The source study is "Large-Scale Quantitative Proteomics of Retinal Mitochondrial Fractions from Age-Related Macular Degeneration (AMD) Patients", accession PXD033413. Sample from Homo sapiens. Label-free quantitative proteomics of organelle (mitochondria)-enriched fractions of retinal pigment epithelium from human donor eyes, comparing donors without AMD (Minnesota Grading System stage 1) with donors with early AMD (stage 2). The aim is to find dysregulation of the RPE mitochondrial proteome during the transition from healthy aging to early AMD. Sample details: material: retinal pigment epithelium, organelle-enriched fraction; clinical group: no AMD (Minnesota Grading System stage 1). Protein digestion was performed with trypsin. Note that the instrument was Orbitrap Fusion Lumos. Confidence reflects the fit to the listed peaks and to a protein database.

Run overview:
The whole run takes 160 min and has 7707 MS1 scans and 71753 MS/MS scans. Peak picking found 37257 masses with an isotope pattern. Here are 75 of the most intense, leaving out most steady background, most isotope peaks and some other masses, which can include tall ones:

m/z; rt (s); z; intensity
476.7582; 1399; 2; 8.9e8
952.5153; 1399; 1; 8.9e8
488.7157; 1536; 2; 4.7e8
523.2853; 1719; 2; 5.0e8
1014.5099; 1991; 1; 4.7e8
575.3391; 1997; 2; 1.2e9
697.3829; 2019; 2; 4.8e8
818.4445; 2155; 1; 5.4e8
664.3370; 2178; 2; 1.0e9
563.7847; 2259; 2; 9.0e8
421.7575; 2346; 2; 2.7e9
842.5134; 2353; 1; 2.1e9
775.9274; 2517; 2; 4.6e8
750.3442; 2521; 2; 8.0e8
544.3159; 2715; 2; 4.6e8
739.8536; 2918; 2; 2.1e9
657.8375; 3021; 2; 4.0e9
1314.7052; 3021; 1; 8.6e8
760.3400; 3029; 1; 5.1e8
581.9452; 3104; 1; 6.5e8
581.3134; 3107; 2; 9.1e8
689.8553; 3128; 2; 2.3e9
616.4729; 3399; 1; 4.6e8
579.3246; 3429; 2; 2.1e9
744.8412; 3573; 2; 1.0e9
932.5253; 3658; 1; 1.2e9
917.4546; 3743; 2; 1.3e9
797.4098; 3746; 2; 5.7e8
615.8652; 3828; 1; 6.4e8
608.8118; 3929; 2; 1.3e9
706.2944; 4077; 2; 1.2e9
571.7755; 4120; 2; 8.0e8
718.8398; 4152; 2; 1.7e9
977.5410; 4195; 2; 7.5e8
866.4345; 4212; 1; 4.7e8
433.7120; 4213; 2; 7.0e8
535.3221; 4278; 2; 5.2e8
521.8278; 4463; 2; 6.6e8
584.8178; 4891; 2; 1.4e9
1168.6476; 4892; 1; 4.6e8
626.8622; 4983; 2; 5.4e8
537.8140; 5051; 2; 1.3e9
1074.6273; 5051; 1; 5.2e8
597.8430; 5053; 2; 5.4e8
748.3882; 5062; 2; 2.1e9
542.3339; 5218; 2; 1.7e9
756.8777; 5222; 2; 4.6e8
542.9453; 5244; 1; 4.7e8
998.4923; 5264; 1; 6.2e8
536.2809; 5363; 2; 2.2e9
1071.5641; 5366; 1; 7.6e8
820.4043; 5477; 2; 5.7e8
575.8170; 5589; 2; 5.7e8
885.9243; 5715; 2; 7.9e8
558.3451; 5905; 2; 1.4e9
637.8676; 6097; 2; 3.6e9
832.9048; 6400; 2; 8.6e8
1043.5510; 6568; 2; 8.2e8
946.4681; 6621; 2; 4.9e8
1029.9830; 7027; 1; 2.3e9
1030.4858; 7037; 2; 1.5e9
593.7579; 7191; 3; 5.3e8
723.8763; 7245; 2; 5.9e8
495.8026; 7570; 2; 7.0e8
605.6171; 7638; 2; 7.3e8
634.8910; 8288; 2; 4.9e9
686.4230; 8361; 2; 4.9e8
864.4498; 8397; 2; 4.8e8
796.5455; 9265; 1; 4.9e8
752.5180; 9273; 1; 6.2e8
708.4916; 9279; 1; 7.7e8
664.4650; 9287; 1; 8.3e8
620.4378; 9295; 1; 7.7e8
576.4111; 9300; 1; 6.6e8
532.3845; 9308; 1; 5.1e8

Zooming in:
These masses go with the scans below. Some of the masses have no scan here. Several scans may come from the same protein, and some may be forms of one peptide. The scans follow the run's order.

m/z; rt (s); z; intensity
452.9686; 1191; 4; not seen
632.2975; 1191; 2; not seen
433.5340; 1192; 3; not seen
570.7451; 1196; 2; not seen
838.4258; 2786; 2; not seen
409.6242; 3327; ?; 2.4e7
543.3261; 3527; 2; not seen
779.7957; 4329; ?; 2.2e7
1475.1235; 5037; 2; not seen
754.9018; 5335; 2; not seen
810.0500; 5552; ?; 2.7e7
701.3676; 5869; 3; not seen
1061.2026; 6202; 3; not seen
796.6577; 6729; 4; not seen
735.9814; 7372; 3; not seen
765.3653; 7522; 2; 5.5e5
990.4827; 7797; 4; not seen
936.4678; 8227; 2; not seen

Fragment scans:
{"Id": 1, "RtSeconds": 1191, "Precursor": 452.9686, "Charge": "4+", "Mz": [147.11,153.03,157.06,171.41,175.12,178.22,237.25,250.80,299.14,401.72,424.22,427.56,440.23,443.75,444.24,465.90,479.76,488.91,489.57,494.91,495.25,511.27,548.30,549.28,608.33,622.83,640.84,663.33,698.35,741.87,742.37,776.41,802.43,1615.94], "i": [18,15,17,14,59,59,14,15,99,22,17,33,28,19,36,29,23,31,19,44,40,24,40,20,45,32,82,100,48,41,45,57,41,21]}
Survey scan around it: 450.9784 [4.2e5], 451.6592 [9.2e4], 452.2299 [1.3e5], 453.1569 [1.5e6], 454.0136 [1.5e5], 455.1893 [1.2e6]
Peak identities:
175.12	y1 +R
440.23	y3 +QH
511.27	y4 +A
608.33	y5 +P
802.43	y7 +PP
401.72	y7^2
479.76	y8^2 +R
548.30	y9^2 +H
640.84	y11^2 +GQ
427.56	y11^3
698.35	y12^2 +D
465.90	y12^3
741.87	y13^2 +S
494.91	y13^3
299.14	a2
742.37	y13^2 iso1
Rank 1: YYSDGQHRPPPAQHR
Confidence in the match: 0.99
Source protein: Claudin-23 (CLDN23, Q96B33)

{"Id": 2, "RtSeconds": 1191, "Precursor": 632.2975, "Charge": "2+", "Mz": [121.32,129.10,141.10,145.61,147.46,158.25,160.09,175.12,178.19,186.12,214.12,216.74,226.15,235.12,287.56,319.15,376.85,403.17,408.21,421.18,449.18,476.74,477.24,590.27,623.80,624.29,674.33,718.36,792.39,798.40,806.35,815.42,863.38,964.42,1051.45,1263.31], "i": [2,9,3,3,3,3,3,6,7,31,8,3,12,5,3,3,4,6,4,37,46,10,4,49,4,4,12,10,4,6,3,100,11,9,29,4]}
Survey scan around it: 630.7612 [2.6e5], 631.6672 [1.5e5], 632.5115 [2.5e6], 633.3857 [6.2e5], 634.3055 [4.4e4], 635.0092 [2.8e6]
Peak identities:
175.12	y1 +R
590.27	y5
718.36	y6 +K
815.42	y7 +P
408.21	y7^2
476.74	y8^2 +H
449.18	b4
674.33	b6 +PK
798.40	y7-17
421.18	a4
226.15	internal PK
235.12	internal HP
Rank 1: (pyro)-QAEHPKPSAC(cam)R
Confidence in the match: 0.99
Source protein: Cyclin-dependent kinase inhibitor 1B (CDKN1B, P46527)

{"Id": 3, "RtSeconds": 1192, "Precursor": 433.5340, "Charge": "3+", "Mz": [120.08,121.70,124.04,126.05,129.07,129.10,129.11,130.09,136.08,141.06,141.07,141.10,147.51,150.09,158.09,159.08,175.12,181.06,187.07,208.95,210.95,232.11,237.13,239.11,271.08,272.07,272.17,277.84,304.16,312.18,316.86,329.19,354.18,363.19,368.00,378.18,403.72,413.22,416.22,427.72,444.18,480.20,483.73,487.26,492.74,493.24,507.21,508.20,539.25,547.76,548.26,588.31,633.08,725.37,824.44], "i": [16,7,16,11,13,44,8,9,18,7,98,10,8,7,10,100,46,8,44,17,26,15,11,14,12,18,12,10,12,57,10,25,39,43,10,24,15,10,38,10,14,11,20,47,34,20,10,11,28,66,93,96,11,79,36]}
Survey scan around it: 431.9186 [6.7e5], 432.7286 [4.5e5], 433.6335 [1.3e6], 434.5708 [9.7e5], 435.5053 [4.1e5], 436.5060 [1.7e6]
Peak identities:
175.12	y1 +R
272.17	y2 +P
329.19	y3 +G
416.22	y4 +S
487.26	y5 +A
588.31	y6 +T
725.37	y7 +H
363.19	y7^2
824.44	y8 +V
492.74	y9^2 +C(cam)
187.07	b2 +GE
158.09	y1-17
354.18	y7-18^2
403.72	y8-18^2
483.73	y9-18^2
547.76	y10-18^2
548.26	y10-17^2
159.08	a2
237.13	internal VH
239.11	internal HT
Rank 1: GEQC(cam)VHTASGPR
Confidence in the match: 0.99
Source protein: Neurogenic locus notch homolog protein 2 (NOTCH2, Q04721)

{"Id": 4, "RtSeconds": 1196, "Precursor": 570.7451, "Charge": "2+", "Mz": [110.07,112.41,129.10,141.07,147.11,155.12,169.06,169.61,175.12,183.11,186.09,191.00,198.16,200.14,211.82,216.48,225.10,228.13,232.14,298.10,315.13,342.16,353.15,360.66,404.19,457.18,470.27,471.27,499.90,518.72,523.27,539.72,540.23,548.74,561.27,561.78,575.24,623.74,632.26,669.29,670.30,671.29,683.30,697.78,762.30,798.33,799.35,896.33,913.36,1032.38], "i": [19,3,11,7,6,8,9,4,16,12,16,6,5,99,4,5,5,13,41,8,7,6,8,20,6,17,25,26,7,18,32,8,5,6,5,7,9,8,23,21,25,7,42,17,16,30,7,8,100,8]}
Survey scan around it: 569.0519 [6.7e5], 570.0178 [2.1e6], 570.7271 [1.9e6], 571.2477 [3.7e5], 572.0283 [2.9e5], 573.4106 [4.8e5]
Peak identities:
175.12	y1 +R
523.27	y4 +PNH
683.30	y5 +C(cam)
342.16	y5^2
798.33	y6 +D
913.36	y7 +D
457.18	y7^2
228.13	b2 +NI
896.33	y7-17
200.14	a2
110.07	immonium H
Rank 1: NIDDC(cam)PNHR
Confidence in the match: 0.99
Source protein: Neurogenic locus notch homolog protein 2 (NOTCH2, Q04721)

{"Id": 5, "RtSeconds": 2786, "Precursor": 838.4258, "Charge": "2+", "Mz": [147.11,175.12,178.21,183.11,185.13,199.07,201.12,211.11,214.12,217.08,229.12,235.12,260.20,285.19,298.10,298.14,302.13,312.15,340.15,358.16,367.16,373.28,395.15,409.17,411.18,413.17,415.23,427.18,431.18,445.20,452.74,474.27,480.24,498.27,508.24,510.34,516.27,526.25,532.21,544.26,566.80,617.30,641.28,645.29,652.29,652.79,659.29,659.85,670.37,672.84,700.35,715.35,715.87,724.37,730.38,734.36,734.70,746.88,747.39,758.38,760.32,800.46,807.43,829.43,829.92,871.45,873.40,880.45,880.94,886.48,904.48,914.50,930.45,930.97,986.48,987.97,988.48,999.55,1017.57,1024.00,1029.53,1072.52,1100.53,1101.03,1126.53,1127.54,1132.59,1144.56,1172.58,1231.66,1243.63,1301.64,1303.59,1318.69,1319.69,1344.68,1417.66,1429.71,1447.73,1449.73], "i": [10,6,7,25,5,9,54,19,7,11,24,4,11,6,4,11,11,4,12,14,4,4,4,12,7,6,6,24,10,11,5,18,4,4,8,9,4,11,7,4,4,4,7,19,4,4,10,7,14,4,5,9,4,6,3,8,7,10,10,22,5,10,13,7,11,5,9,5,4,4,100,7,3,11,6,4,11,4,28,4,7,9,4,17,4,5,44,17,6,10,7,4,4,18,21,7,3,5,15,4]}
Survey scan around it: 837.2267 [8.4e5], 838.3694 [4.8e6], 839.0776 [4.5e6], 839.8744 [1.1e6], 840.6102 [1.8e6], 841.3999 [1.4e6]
Peak identities:
147.11	y1 +K
260.20	y2 +I
373.28	y3 +L
510.34	y4 +H
670.37	y5 +C(cam)
807.43	y6 +H
904.48	y7 +P
452.74	y7^2
1017.57	y8 +L
1132.59	y9 +D
566.80	y9^2
1231.66	y10 +V
1318.69	y11 +S
659.85	y11^2
1447.73	y12 +E
724.37	y12^2
229.12	b2 +EV
358.16	b3 +E
445.20	b4 +S
544.26	b5 +V
659.29	b6 +D
652.29	b11^2
1429.71	y12-18
211.11	b2-18
340.15	b3-18
427.18	b4-18
526.25	b5-18
641.28	b6-18
988.48	b9-18
201.12	a2
516.27	a5
829.43	precursor-18^2
199.07	internal ES-18
217.08	internal ES
235.12	internal PH
302.13	internal SVD
395.15	internal PHC(cam)
411.18	internal C(cam)HL
431.18	internal ESVD
532.21	internal PHC(cam)H
645.29	internal PHC(cam)HL
758.38	internal PHC(cam)HLI
652.79	b11^2 iso1
829.92	precursor-18^2 iso1
1319.69	y11 iso1
Rank 1: EVESVDLPHC(cam)HLIK
Confidence in the match: 0.99
Source protein: Serum paraoxonase/arylesterase 2 (PON2, Q15165)

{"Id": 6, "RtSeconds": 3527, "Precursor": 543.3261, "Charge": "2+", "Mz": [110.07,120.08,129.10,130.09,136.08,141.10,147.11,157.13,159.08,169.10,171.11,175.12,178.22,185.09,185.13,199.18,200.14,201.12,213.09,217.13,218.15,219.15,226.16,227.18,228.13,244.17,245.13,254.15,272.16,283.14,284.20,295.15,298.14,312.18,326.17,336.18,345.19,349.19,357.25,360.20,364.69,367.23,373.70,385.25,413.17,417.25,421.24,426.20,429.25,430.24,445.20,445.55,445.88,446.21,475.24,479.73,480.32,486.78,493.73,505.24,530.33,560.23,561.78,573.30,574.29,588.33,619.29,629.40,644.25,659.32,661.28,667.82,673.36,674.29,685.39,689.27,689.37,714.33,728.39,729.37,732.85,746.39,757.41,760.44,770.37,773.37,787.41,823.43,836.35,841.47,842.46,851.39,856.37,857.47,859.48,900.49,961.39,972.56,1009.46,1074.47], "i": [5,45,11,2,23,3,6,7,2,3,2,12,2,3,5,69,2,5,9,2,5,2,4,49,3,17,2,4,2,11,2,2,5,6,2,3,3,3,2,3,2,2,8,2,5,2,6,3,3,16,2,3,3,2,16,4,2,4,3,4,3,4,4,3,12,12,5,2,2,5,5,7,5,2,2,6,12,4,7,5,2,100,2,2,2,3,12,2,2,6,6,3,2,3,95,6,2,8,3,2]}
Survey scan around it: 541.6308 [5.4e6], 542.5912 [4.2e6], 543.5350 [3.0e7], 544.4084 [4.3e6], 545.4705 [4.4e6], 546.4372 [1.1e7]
Peak identities:
175.12	y1 +R
312.18	y2 +H
475.24	y3 +Y
588.33	y4 +L
689.37	y5 +T
345.19	y5^2
746.39	y6 +G
373.70	y6^2
859.48	y7 +I
430.24	y7^2
972.56	y8 +L
486.78	y8^2
227.18	b2 +LL
295.15	y2-17
336.18	y5-18^2
728.39	y6-18
729.37	y6-17
364.69	y6-18^2
841.47	y7-18
842.46	y7-17
421.24	y7-18^2
480.32	b5-18
199.18	a2
159.08	internal GT
171.11	internal IG
254.15	internal IGT-18
272.16	internal IGT
284.20	internal LIG
385.25	internal LIGT
110.07	immonium H
136.08	immonium Y
Rank 1: LLIGTLYHR
Confidence in the match: 0.99
Source protein: Serum paraoxonase/arylesterase 2 (PON2, Q15165)
Likely interfering peptide: FPAEDEFPDLSAHNNHMAK (4+, m/z 543.25): y1 147.11, y2 218.15, b2 245.13, y3 349.19, b4 445.20, b5 560.23, y6 714.33, b7 836.35, y7 851.39, y9 1009.46

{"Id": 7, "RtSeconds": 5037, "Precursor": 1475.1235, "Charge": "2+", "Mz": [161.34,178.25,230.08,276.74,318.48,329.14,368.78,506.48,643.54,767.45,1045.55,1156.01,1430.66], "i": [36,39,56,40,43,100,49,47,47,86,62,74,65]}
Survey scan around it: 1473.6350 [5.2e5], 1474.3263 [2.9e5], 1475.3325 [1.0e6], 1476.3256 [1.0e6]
Peak identities:
767.45	y6
1045.55	y8 +YD
1156.01	y20^2
230.08	b2 +DN
329.14	b3 +V
Rank 1: DNVFYYGEEGGGEEDQDYDITQLHR
Confidence in the match: 0.60
Source protein: Cadherin-3 (CDH3, P22223), if the peptide is right

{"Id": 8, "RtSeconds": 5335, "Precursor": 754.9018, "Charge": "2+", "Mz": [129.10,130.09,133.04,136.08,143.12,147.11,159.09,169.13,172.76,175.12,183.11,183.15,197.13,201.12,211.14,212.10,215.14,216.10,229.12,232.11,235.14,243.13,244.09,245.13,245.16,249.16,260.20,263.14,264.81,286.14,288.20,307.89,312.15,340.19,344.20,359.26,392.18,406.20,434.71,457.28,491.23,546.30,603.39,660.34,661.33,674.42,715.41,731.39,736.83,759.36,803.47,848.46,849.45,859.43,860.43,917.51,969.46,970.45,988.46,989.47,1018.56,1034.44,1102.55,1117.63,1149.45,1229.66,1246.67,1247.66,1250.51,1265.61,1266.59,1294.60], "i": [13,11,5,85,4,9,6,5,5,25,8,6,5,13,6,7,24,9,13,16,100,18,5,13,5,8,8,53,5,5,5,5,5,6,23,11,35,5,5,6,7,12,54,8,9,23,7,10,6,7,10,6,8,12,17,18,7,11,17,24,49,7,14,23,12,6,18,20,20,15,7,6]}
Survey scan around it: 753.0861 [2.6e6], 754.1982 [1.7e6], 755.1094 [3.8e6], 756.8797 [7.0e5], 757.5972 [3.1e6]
Peak identities:
147.11	y1 +K
260.20	y2 +L
359.26	y3 +V
603.39	y5 +PF
674.42	y6 +A
803.47	y7 +E
917.51	y8 +N
1018.56	y9 +T
1117.63	y10 +V
1246.67	y11 +E
263.14	b2 +YV
392.18	b3 +E
129.10	y1-18
130.09	y1-17
245.13	b2-18
235.14	a2
183.11	internal VT-18
201.12	internal VT
216.10	internal TN
229.12	internal VE
244.09	internal NE
344.20	internal PFV
457.28	internal PFVL
136.08	immonium Y
1247.66	y11 iso1
Rank 1: YVEVTNEAPFVLK
Confidence in the match: 0.99
Source protein: Cadherin-3 (CDH3, P22223)

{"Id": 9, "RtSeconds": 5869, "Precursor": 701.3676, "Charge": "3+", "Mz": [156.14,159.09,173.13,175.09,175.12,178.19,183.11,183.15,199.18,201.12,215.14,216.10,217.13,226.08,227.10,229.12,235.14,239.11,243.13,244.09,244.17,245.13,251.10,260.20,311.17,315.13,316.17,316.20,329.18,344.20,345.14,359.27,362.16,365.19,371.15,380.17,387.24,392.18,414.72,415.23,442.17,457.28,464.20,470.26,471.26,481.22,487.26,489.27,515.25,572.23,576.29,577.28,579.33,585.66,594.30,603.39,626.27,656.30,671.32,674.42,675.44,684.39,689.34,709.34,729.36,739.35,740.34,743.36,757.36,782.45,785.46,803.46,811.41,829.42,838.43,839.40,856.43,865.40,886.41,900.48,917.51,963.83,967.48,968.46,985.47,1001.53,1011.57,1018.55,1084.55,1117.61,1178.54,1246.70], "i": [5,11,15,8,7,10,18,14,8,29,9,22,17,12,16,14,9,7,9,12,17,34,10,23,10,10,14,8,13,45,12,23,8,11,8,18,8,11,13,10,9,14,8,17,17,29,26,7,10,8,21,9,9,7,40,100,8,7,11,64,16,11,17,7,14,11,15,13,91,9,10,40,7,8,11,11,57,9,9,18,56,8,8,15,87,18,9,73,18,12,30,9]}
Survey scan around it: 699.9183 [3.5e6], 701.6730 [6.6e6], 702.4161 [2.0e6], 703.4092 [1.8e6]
Against scan 8, the neutral mass is about 593.29 Da heavier. Recurring here: that scan's y2, y3, y5, y6, y7, y8 and y9. Shifted by that mass: scan 8's b2 to 856.43 (b7 here), b3 to 985.47 (b8 here).
Peak identities:
260.20	y2 +LK
359.27	y3 +V
603.39	y5 +PF
674.42	y6 +A
803.46	y7 +E
917.51	y8 +N
1018.55	y9 +T
380.17	b3 +NQH
481.22	b4 +T
594.30	b5 +L
757.36	b6 +Y
856.43	b7 +V
985.47	b8 +E
1084.55	b9 +V
785.46	y7-18
900.48	y8-17
1001.53	y9-17
226.08	b2-17
362.16	b3-18
576.29	b5-18
739.35	b6-18
740.34	b6-17
838.43	b7-18
839.40	b7-17
173.13	internal VT-28
183.11	internal VT-18
201.12	internal VT
215.14	internal TL
216.10	internal TN
217.13	internal PF-28
229.12	internal VE
239.11	internal HT
244.09	internal NE
245.13	internal PF
315.13	internal NEA
316.17	internal APF
344.20	internal PFV
345.14	internal TNE
392.18	internal YVE
415.23	internal APFV
457.28	internal PFVL
Rank 1: NQHTLYVEVTNEAPFVLK
Confidence in the match: 0.99
Source protein: Cadherin-3 (CDH3, P22223)

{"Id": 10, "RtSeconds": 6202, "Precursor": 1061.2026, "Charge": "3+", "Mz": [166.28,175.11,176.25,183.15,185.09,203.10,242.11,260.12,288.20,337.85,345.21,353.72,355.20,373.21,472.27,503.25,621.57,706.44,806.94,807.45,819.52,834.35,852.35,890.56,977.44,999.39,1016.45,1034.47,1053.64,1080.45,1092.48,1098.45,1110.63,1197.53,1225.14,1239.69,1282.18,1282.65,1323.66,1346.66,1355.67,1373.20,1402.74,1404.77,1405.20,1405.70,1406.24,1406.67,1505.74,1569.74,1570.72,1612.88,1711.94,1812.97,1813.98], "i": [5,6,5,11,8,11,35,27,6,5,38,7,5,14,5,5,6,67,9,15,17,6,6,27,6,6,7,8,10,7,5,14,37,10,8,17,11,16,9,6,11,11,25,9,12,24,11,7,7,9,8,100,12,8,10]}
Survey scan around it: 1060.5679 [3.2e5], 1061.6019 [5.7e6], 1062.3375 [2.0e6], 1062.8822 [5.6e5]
Peak identities:
288.20	y2 +LR
706.44	y6
353.72	y6^2
819.52	y7 +L
890.56	y8 +A
1110.63	y10 +GY
1239.69	y11 +E
1402.74	y12 +Y
1612.88	y14 +PI
806.94	y14^2
1711.94	y15 +V
1812.97	y16 +T
1405.20	y26^2
203.10	b2 +TT
260.12	b3 +G
373.21	b4 +I
472.27	b5 +V
1569.74	b16
1355.67	b26^2
345.21	y6-17^2
1225.14	y23-17^2
1373.20	y26-64^2
185.09	b2-18
242.11	b3-18
355.20	b4-18
1346.66	b26-18^2
175.11	a2
503.25	internal PIYE
807.45	y14^2 iso1
1405.70	y26^2 iso1
1813.98	y16 iso1
Rank 1: TTGIVM(ox)D(-h2o)SGDGVTHTVPIYEGYALPHAILR
Confidence in the match: 0.25
Other contenders: TTGIVM(ox)DSGD(-h2o)GVTHTVPIYEGYALPHAILR 0.25; TTGIVM(ox)DSGDGVT(-h2o)HTVPIYEGYALPHAILR 0.15; TTGIVM(ox)DS(-h2o)GDGVTHTVPIYEGYALPHAILR 0.10
Source protein: Actin, cytoplasmic 1 (ACTB, P60709) (or a close relative), if the peptide is right

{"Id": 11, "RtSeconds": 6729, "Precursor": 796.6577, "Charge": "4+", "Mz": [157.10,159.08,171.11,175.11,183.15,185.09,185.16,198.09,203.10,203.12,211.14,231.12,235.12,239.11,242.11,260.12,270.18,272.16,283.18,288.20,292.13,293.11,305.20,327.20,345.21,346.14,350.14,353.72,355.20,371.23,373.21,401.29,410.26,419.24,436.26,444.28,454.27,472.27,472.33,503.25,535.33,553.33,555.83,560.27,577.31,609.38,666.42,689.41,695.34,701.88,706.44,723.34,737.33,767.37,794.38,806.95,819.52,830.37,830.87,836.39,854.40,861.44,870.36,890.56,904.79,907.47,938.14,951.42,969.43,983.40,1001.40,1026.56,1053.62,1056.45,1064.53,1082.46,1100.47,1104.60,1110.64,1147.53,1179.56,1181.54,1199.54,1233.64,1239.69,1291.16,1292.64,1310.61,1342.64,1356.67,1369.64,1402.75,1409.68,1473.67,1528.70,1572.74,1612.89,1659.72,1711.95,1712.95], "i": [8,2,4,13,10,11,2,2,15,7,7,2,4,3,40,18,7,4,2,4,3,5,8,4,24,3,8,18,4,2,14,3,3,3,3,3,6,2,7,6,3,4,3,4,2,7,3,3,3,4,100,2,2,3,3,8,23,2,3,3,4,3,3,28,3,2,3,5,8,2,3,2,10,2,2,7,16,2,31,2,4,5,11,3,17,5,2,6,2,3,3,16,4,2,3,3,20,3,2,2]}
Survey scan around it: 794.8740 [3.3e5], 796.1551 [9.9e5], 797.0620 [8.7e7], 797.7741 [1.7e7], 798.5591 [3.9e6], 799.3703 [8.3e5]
Peak identities:
288.20	y2 +LR
401.29	y3 +I
472.33	y4 +A
609.38	y5 +H
305.20	y5^2
706.44	y6 +P
353.72	y6^2
819.52	y7 +L
410.26	y7^2
890.56	y8 +A
1053.62	y9 +Y
1110.64	y10 +G
555.83	y10^2
1239.69	y11 +E
1402.75	y12 +Y
701.88	y12^2
1612.89	y14 +PI
806.95	y14^2
1711.95	y15 +V
1233.64	y23^2
1291.16	y24^2 +D
203.10	b2 +TT
260.12	b3 +G
373.21	b4 +I
1147.53	b22^2
689.41	y6-17
185.09	b2-18
242.11	b3-18
355.20	b4-18
454.27	b5-18
175.11	a2
345.21	a4
157.10	internal GV
159.08	internal TG
171.11	internal GI
183.15	internal PI-28
203.12	internal VM-28
211.14	internal PI
231.12	internal VM
235.12	internal PH
239.11	internal TH
270.18	internal GIV
272.16	internal TGI
292.13	internal GYA
293.11	internal YE
346.14	internal VMD
350.14	internal YEG
371.23	internal TGIV
419.24	internal ALPH
503.25	internal PIYE
560.27	internal PIYEG
723.34	internal PIYEGY
1712.95	y15 iso1
Rank 1: TTGIVMDSGDGVTHTVPIYEGYALPHAILR
Confidence in the match: 0.99
Source protein: Actin, cytoplasmic 1 (ACTB, P60709) (or a close relative)

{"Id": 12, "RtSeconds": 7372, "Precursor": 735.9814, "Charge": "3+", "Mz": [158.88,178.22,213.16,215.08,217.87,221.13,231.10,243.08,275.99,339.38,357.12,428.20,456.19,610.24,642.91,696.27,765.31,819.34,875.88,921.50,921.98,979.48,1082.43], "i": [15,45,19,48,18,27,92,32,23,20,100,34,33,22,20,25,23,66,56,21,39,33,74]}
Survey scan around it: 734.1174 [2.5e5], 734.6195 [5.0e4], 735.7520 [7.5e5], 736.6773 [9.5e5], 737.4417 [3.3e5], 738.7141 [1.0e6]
Peak identities:
765.31	y6
1082.43	y9 +GME
610.24	y10^2 +H
696.27	y12^2 +GD
819.34	y14^2 +FV
875.88	y15^2 +I
243.08	b2 +C(pyrocam)V
357.12	b3 +N
456.19	b4 +V
215.08	a2
428.20	a4
213.16	internal VI
Rank 1: C(pyrocam)VNVIFVGDHGMEDVTC(cam)DR
Confidence in the match: 0.40
Source protein: Autotaxin (ENPP2, Q13822), if the peptide is right

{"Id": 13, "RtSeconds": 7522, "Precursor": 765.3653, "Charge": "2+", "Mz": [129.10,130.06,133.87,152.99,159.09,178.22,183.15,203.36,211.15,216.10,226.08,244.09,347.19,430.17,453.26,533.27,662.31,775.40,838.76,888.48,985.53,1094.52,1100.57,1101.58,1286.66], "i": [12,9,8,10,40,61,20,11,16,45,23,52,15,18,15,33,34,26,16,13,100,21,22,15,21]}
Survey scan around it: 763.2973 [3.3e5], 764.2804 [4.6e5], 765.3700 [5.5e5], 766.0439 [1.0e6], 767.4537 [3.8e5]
Peak identities:
347.19	y3 +AEK
533.27	y4 +W
662.31	y5 +E
775.40	y6 +I
888.48	y7 +I
985.53	y8 +P
1100.57	y9 +D
1286.66	y10 +W
244.09	b2 +NE
430.17	b3 +W
129.10	y1-18
226.08	b2-18
216.10	a2
183.15	internal PI-28
211.15	internal PI
159.09	immonium W
Rank 1: NEWDPIIEWAEK
Confidence in the match: 0.99
Source protein: ATP synthase mitochondrial F1 complex assembly factor 2 (ATPAF2, Q8N5M1)

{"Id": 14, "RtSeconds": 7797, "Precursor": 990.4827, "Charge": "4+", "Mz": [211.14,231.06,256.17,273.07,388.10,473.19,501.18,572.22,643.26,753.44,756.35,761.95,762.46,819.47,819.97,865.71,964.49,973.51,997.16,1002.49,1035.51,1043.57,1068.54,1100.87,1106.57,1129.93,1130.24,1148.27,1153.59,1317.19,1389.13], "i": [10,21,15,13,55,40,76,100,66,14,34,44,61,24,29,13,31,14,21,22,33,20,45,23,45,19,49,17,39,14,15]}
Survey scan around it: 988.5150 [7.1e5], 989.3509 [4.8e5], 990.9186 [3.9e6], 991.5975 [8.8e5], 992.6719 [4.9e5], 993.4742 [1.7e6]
Peak identities:
761.95	y14^2
819.47	y15^2 +D
1002.49	y29^3
1035.51	y30^3 +V
1068.54	y31^3 +V
1153.59	y34^3 +AAL
273.07	b2 +(ac)-DD
388.10	b3 +D
501.18	b4 +I
572.22	b5 +A
643.26	b6 +A
756.35	b7 +L
753.44	y14-17^2
473.19	a4
231.06	internal DD
256.17	internal IAA
762.46	y14^2 iso1
819.97	y15^2 iso1
Rank 1: (ac)-DDDIAALVVDNGSGMC(cam)KAGFAGDDAPRAVFPSIVGRPR
Confidence in the match: 0.90
Source protein: Actin, cytoplasmic 1 (ACTB, P60709)

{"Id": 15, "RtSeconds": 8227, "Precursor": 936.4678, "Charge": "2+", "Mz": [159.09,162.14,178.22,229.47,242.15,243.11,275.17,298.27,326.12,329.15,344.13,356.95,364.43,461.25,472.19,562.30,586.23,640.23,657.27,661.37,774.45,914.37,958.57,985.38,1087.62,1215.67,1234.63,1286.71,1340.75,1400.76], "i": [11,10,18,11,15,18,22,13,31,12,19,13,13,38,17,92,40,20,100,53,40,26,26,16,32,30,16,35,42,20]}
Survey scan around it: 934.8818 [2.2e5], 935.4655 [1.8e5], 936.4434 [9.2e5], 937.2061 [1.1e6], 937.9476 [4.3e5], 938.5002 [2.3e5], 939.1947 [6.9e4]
Peak identities:
275.17	y2 +QK
461.25	y3 +W
562.30	y4 +T
661.37	y5 +V
774.45	y6 +I
958.57	y8 +AL
1087.62	y9 +E
1215.67	y10 +Q
1286.71	y11 +A
1400.76	y12 +N
344.13	b3 +C(pyrocam)SL
472.19	b4 +Q
586.23	b5 +N
657.27	b6 +A
914.37	b8 +QE
326.12	b3-18
640.23	b6-17
242.15	internal LQ
243.11	internal QN
329.15	internal AQE
159.09	immonium W
Rank 1: C(pyrocam)SLQNAQEALIVTWQK
Confidence in the match: 0.70
Source protein: OX-2 membrane glycoprotein (CD200, P41217), if the peptide is right

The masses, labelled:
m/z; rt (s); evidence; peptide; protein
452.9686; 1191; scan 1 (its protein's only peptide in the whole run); YYSDGQHRPPPAQHR; CLDN23 (rests on one peptide)
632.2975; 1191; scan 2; (pyro)-QAEHPKPSAC(cam)R; CDKN1B
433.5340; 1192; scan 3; GEQC(cam)VHTASGPR; NOTCH2
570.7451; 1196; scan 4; NIDDC(cam)PNHR; NOTCH2
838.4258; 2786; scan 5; EVESVDLPHC(cam)HLIK; PON2
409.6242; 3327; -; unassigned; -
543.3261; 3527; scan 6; LLIGTLYHR; PON2
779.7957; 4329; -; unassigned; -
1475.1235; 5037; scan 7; DNVFYYGEEGGGEEDQDYDITQLHR (uncertain); CDH3, if the peptide is right
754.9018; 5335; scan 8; YVEVTNEAPFVLK; CDH3
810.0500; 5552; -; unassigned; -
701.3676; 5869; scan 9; NQHTLYVEVTNEAPFVLK; CDH3
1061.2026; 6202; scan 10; TTGIVM(ox)D(-h2o)SGDGVTHTVPIYEGYALPHAILR (only a guess); ACTB (or a close relative), if the peptide is right
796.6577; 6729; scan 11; TTGIVMDSGDGVTHTVPIYEGYALPHAILR; ACTB (or a close relative)
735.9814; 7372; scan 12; C(pyrocam)VNVIFVGDHGMEDVTC(cam)DR (only a guess); ENPP2, if the peptide is right
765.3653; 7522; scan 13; NEWDPIIEWAEK; ATPAF2
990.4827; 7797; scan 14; (ac)-DDDIAALVVDNGSGMC(cam)KAGFAGDDAPRAVFPSIVGRPR; ACTB
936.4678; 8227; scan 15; C(pyrocam)SLQNAQEALIVTWQK (uncertain); CD200, if the peptide is right

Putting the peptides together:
- Scans 3 and 4: 2 peptides of Neurogenic locus notch homolog protein 2 (NOTCH2, Q04721). These scans cover residues 260-268 and 1354-1365 of its 2471 residues.
- Scans 5 and 6: 2 peptides of Serum paraoxonase/arylesterase 2 (PON2, Q15165). These scans cover residues 33-46 and 340-348 of its 354 residues.
- Scans 8 and 9: 2 peptides of Cadherin-3 (CDH3, P22223). These scans cover residues 402-419 of its 829 residues. Scan 7 may belong here too.
- Scans 11 and 14: 2 peptides of Actin, cytoplasmic 1 (ACTB, P60709). These scans cover residues 2-39 and 148-177 of its 375 residues. 1 of the peptides could also come from a close relative. Scan 10 may belong here too.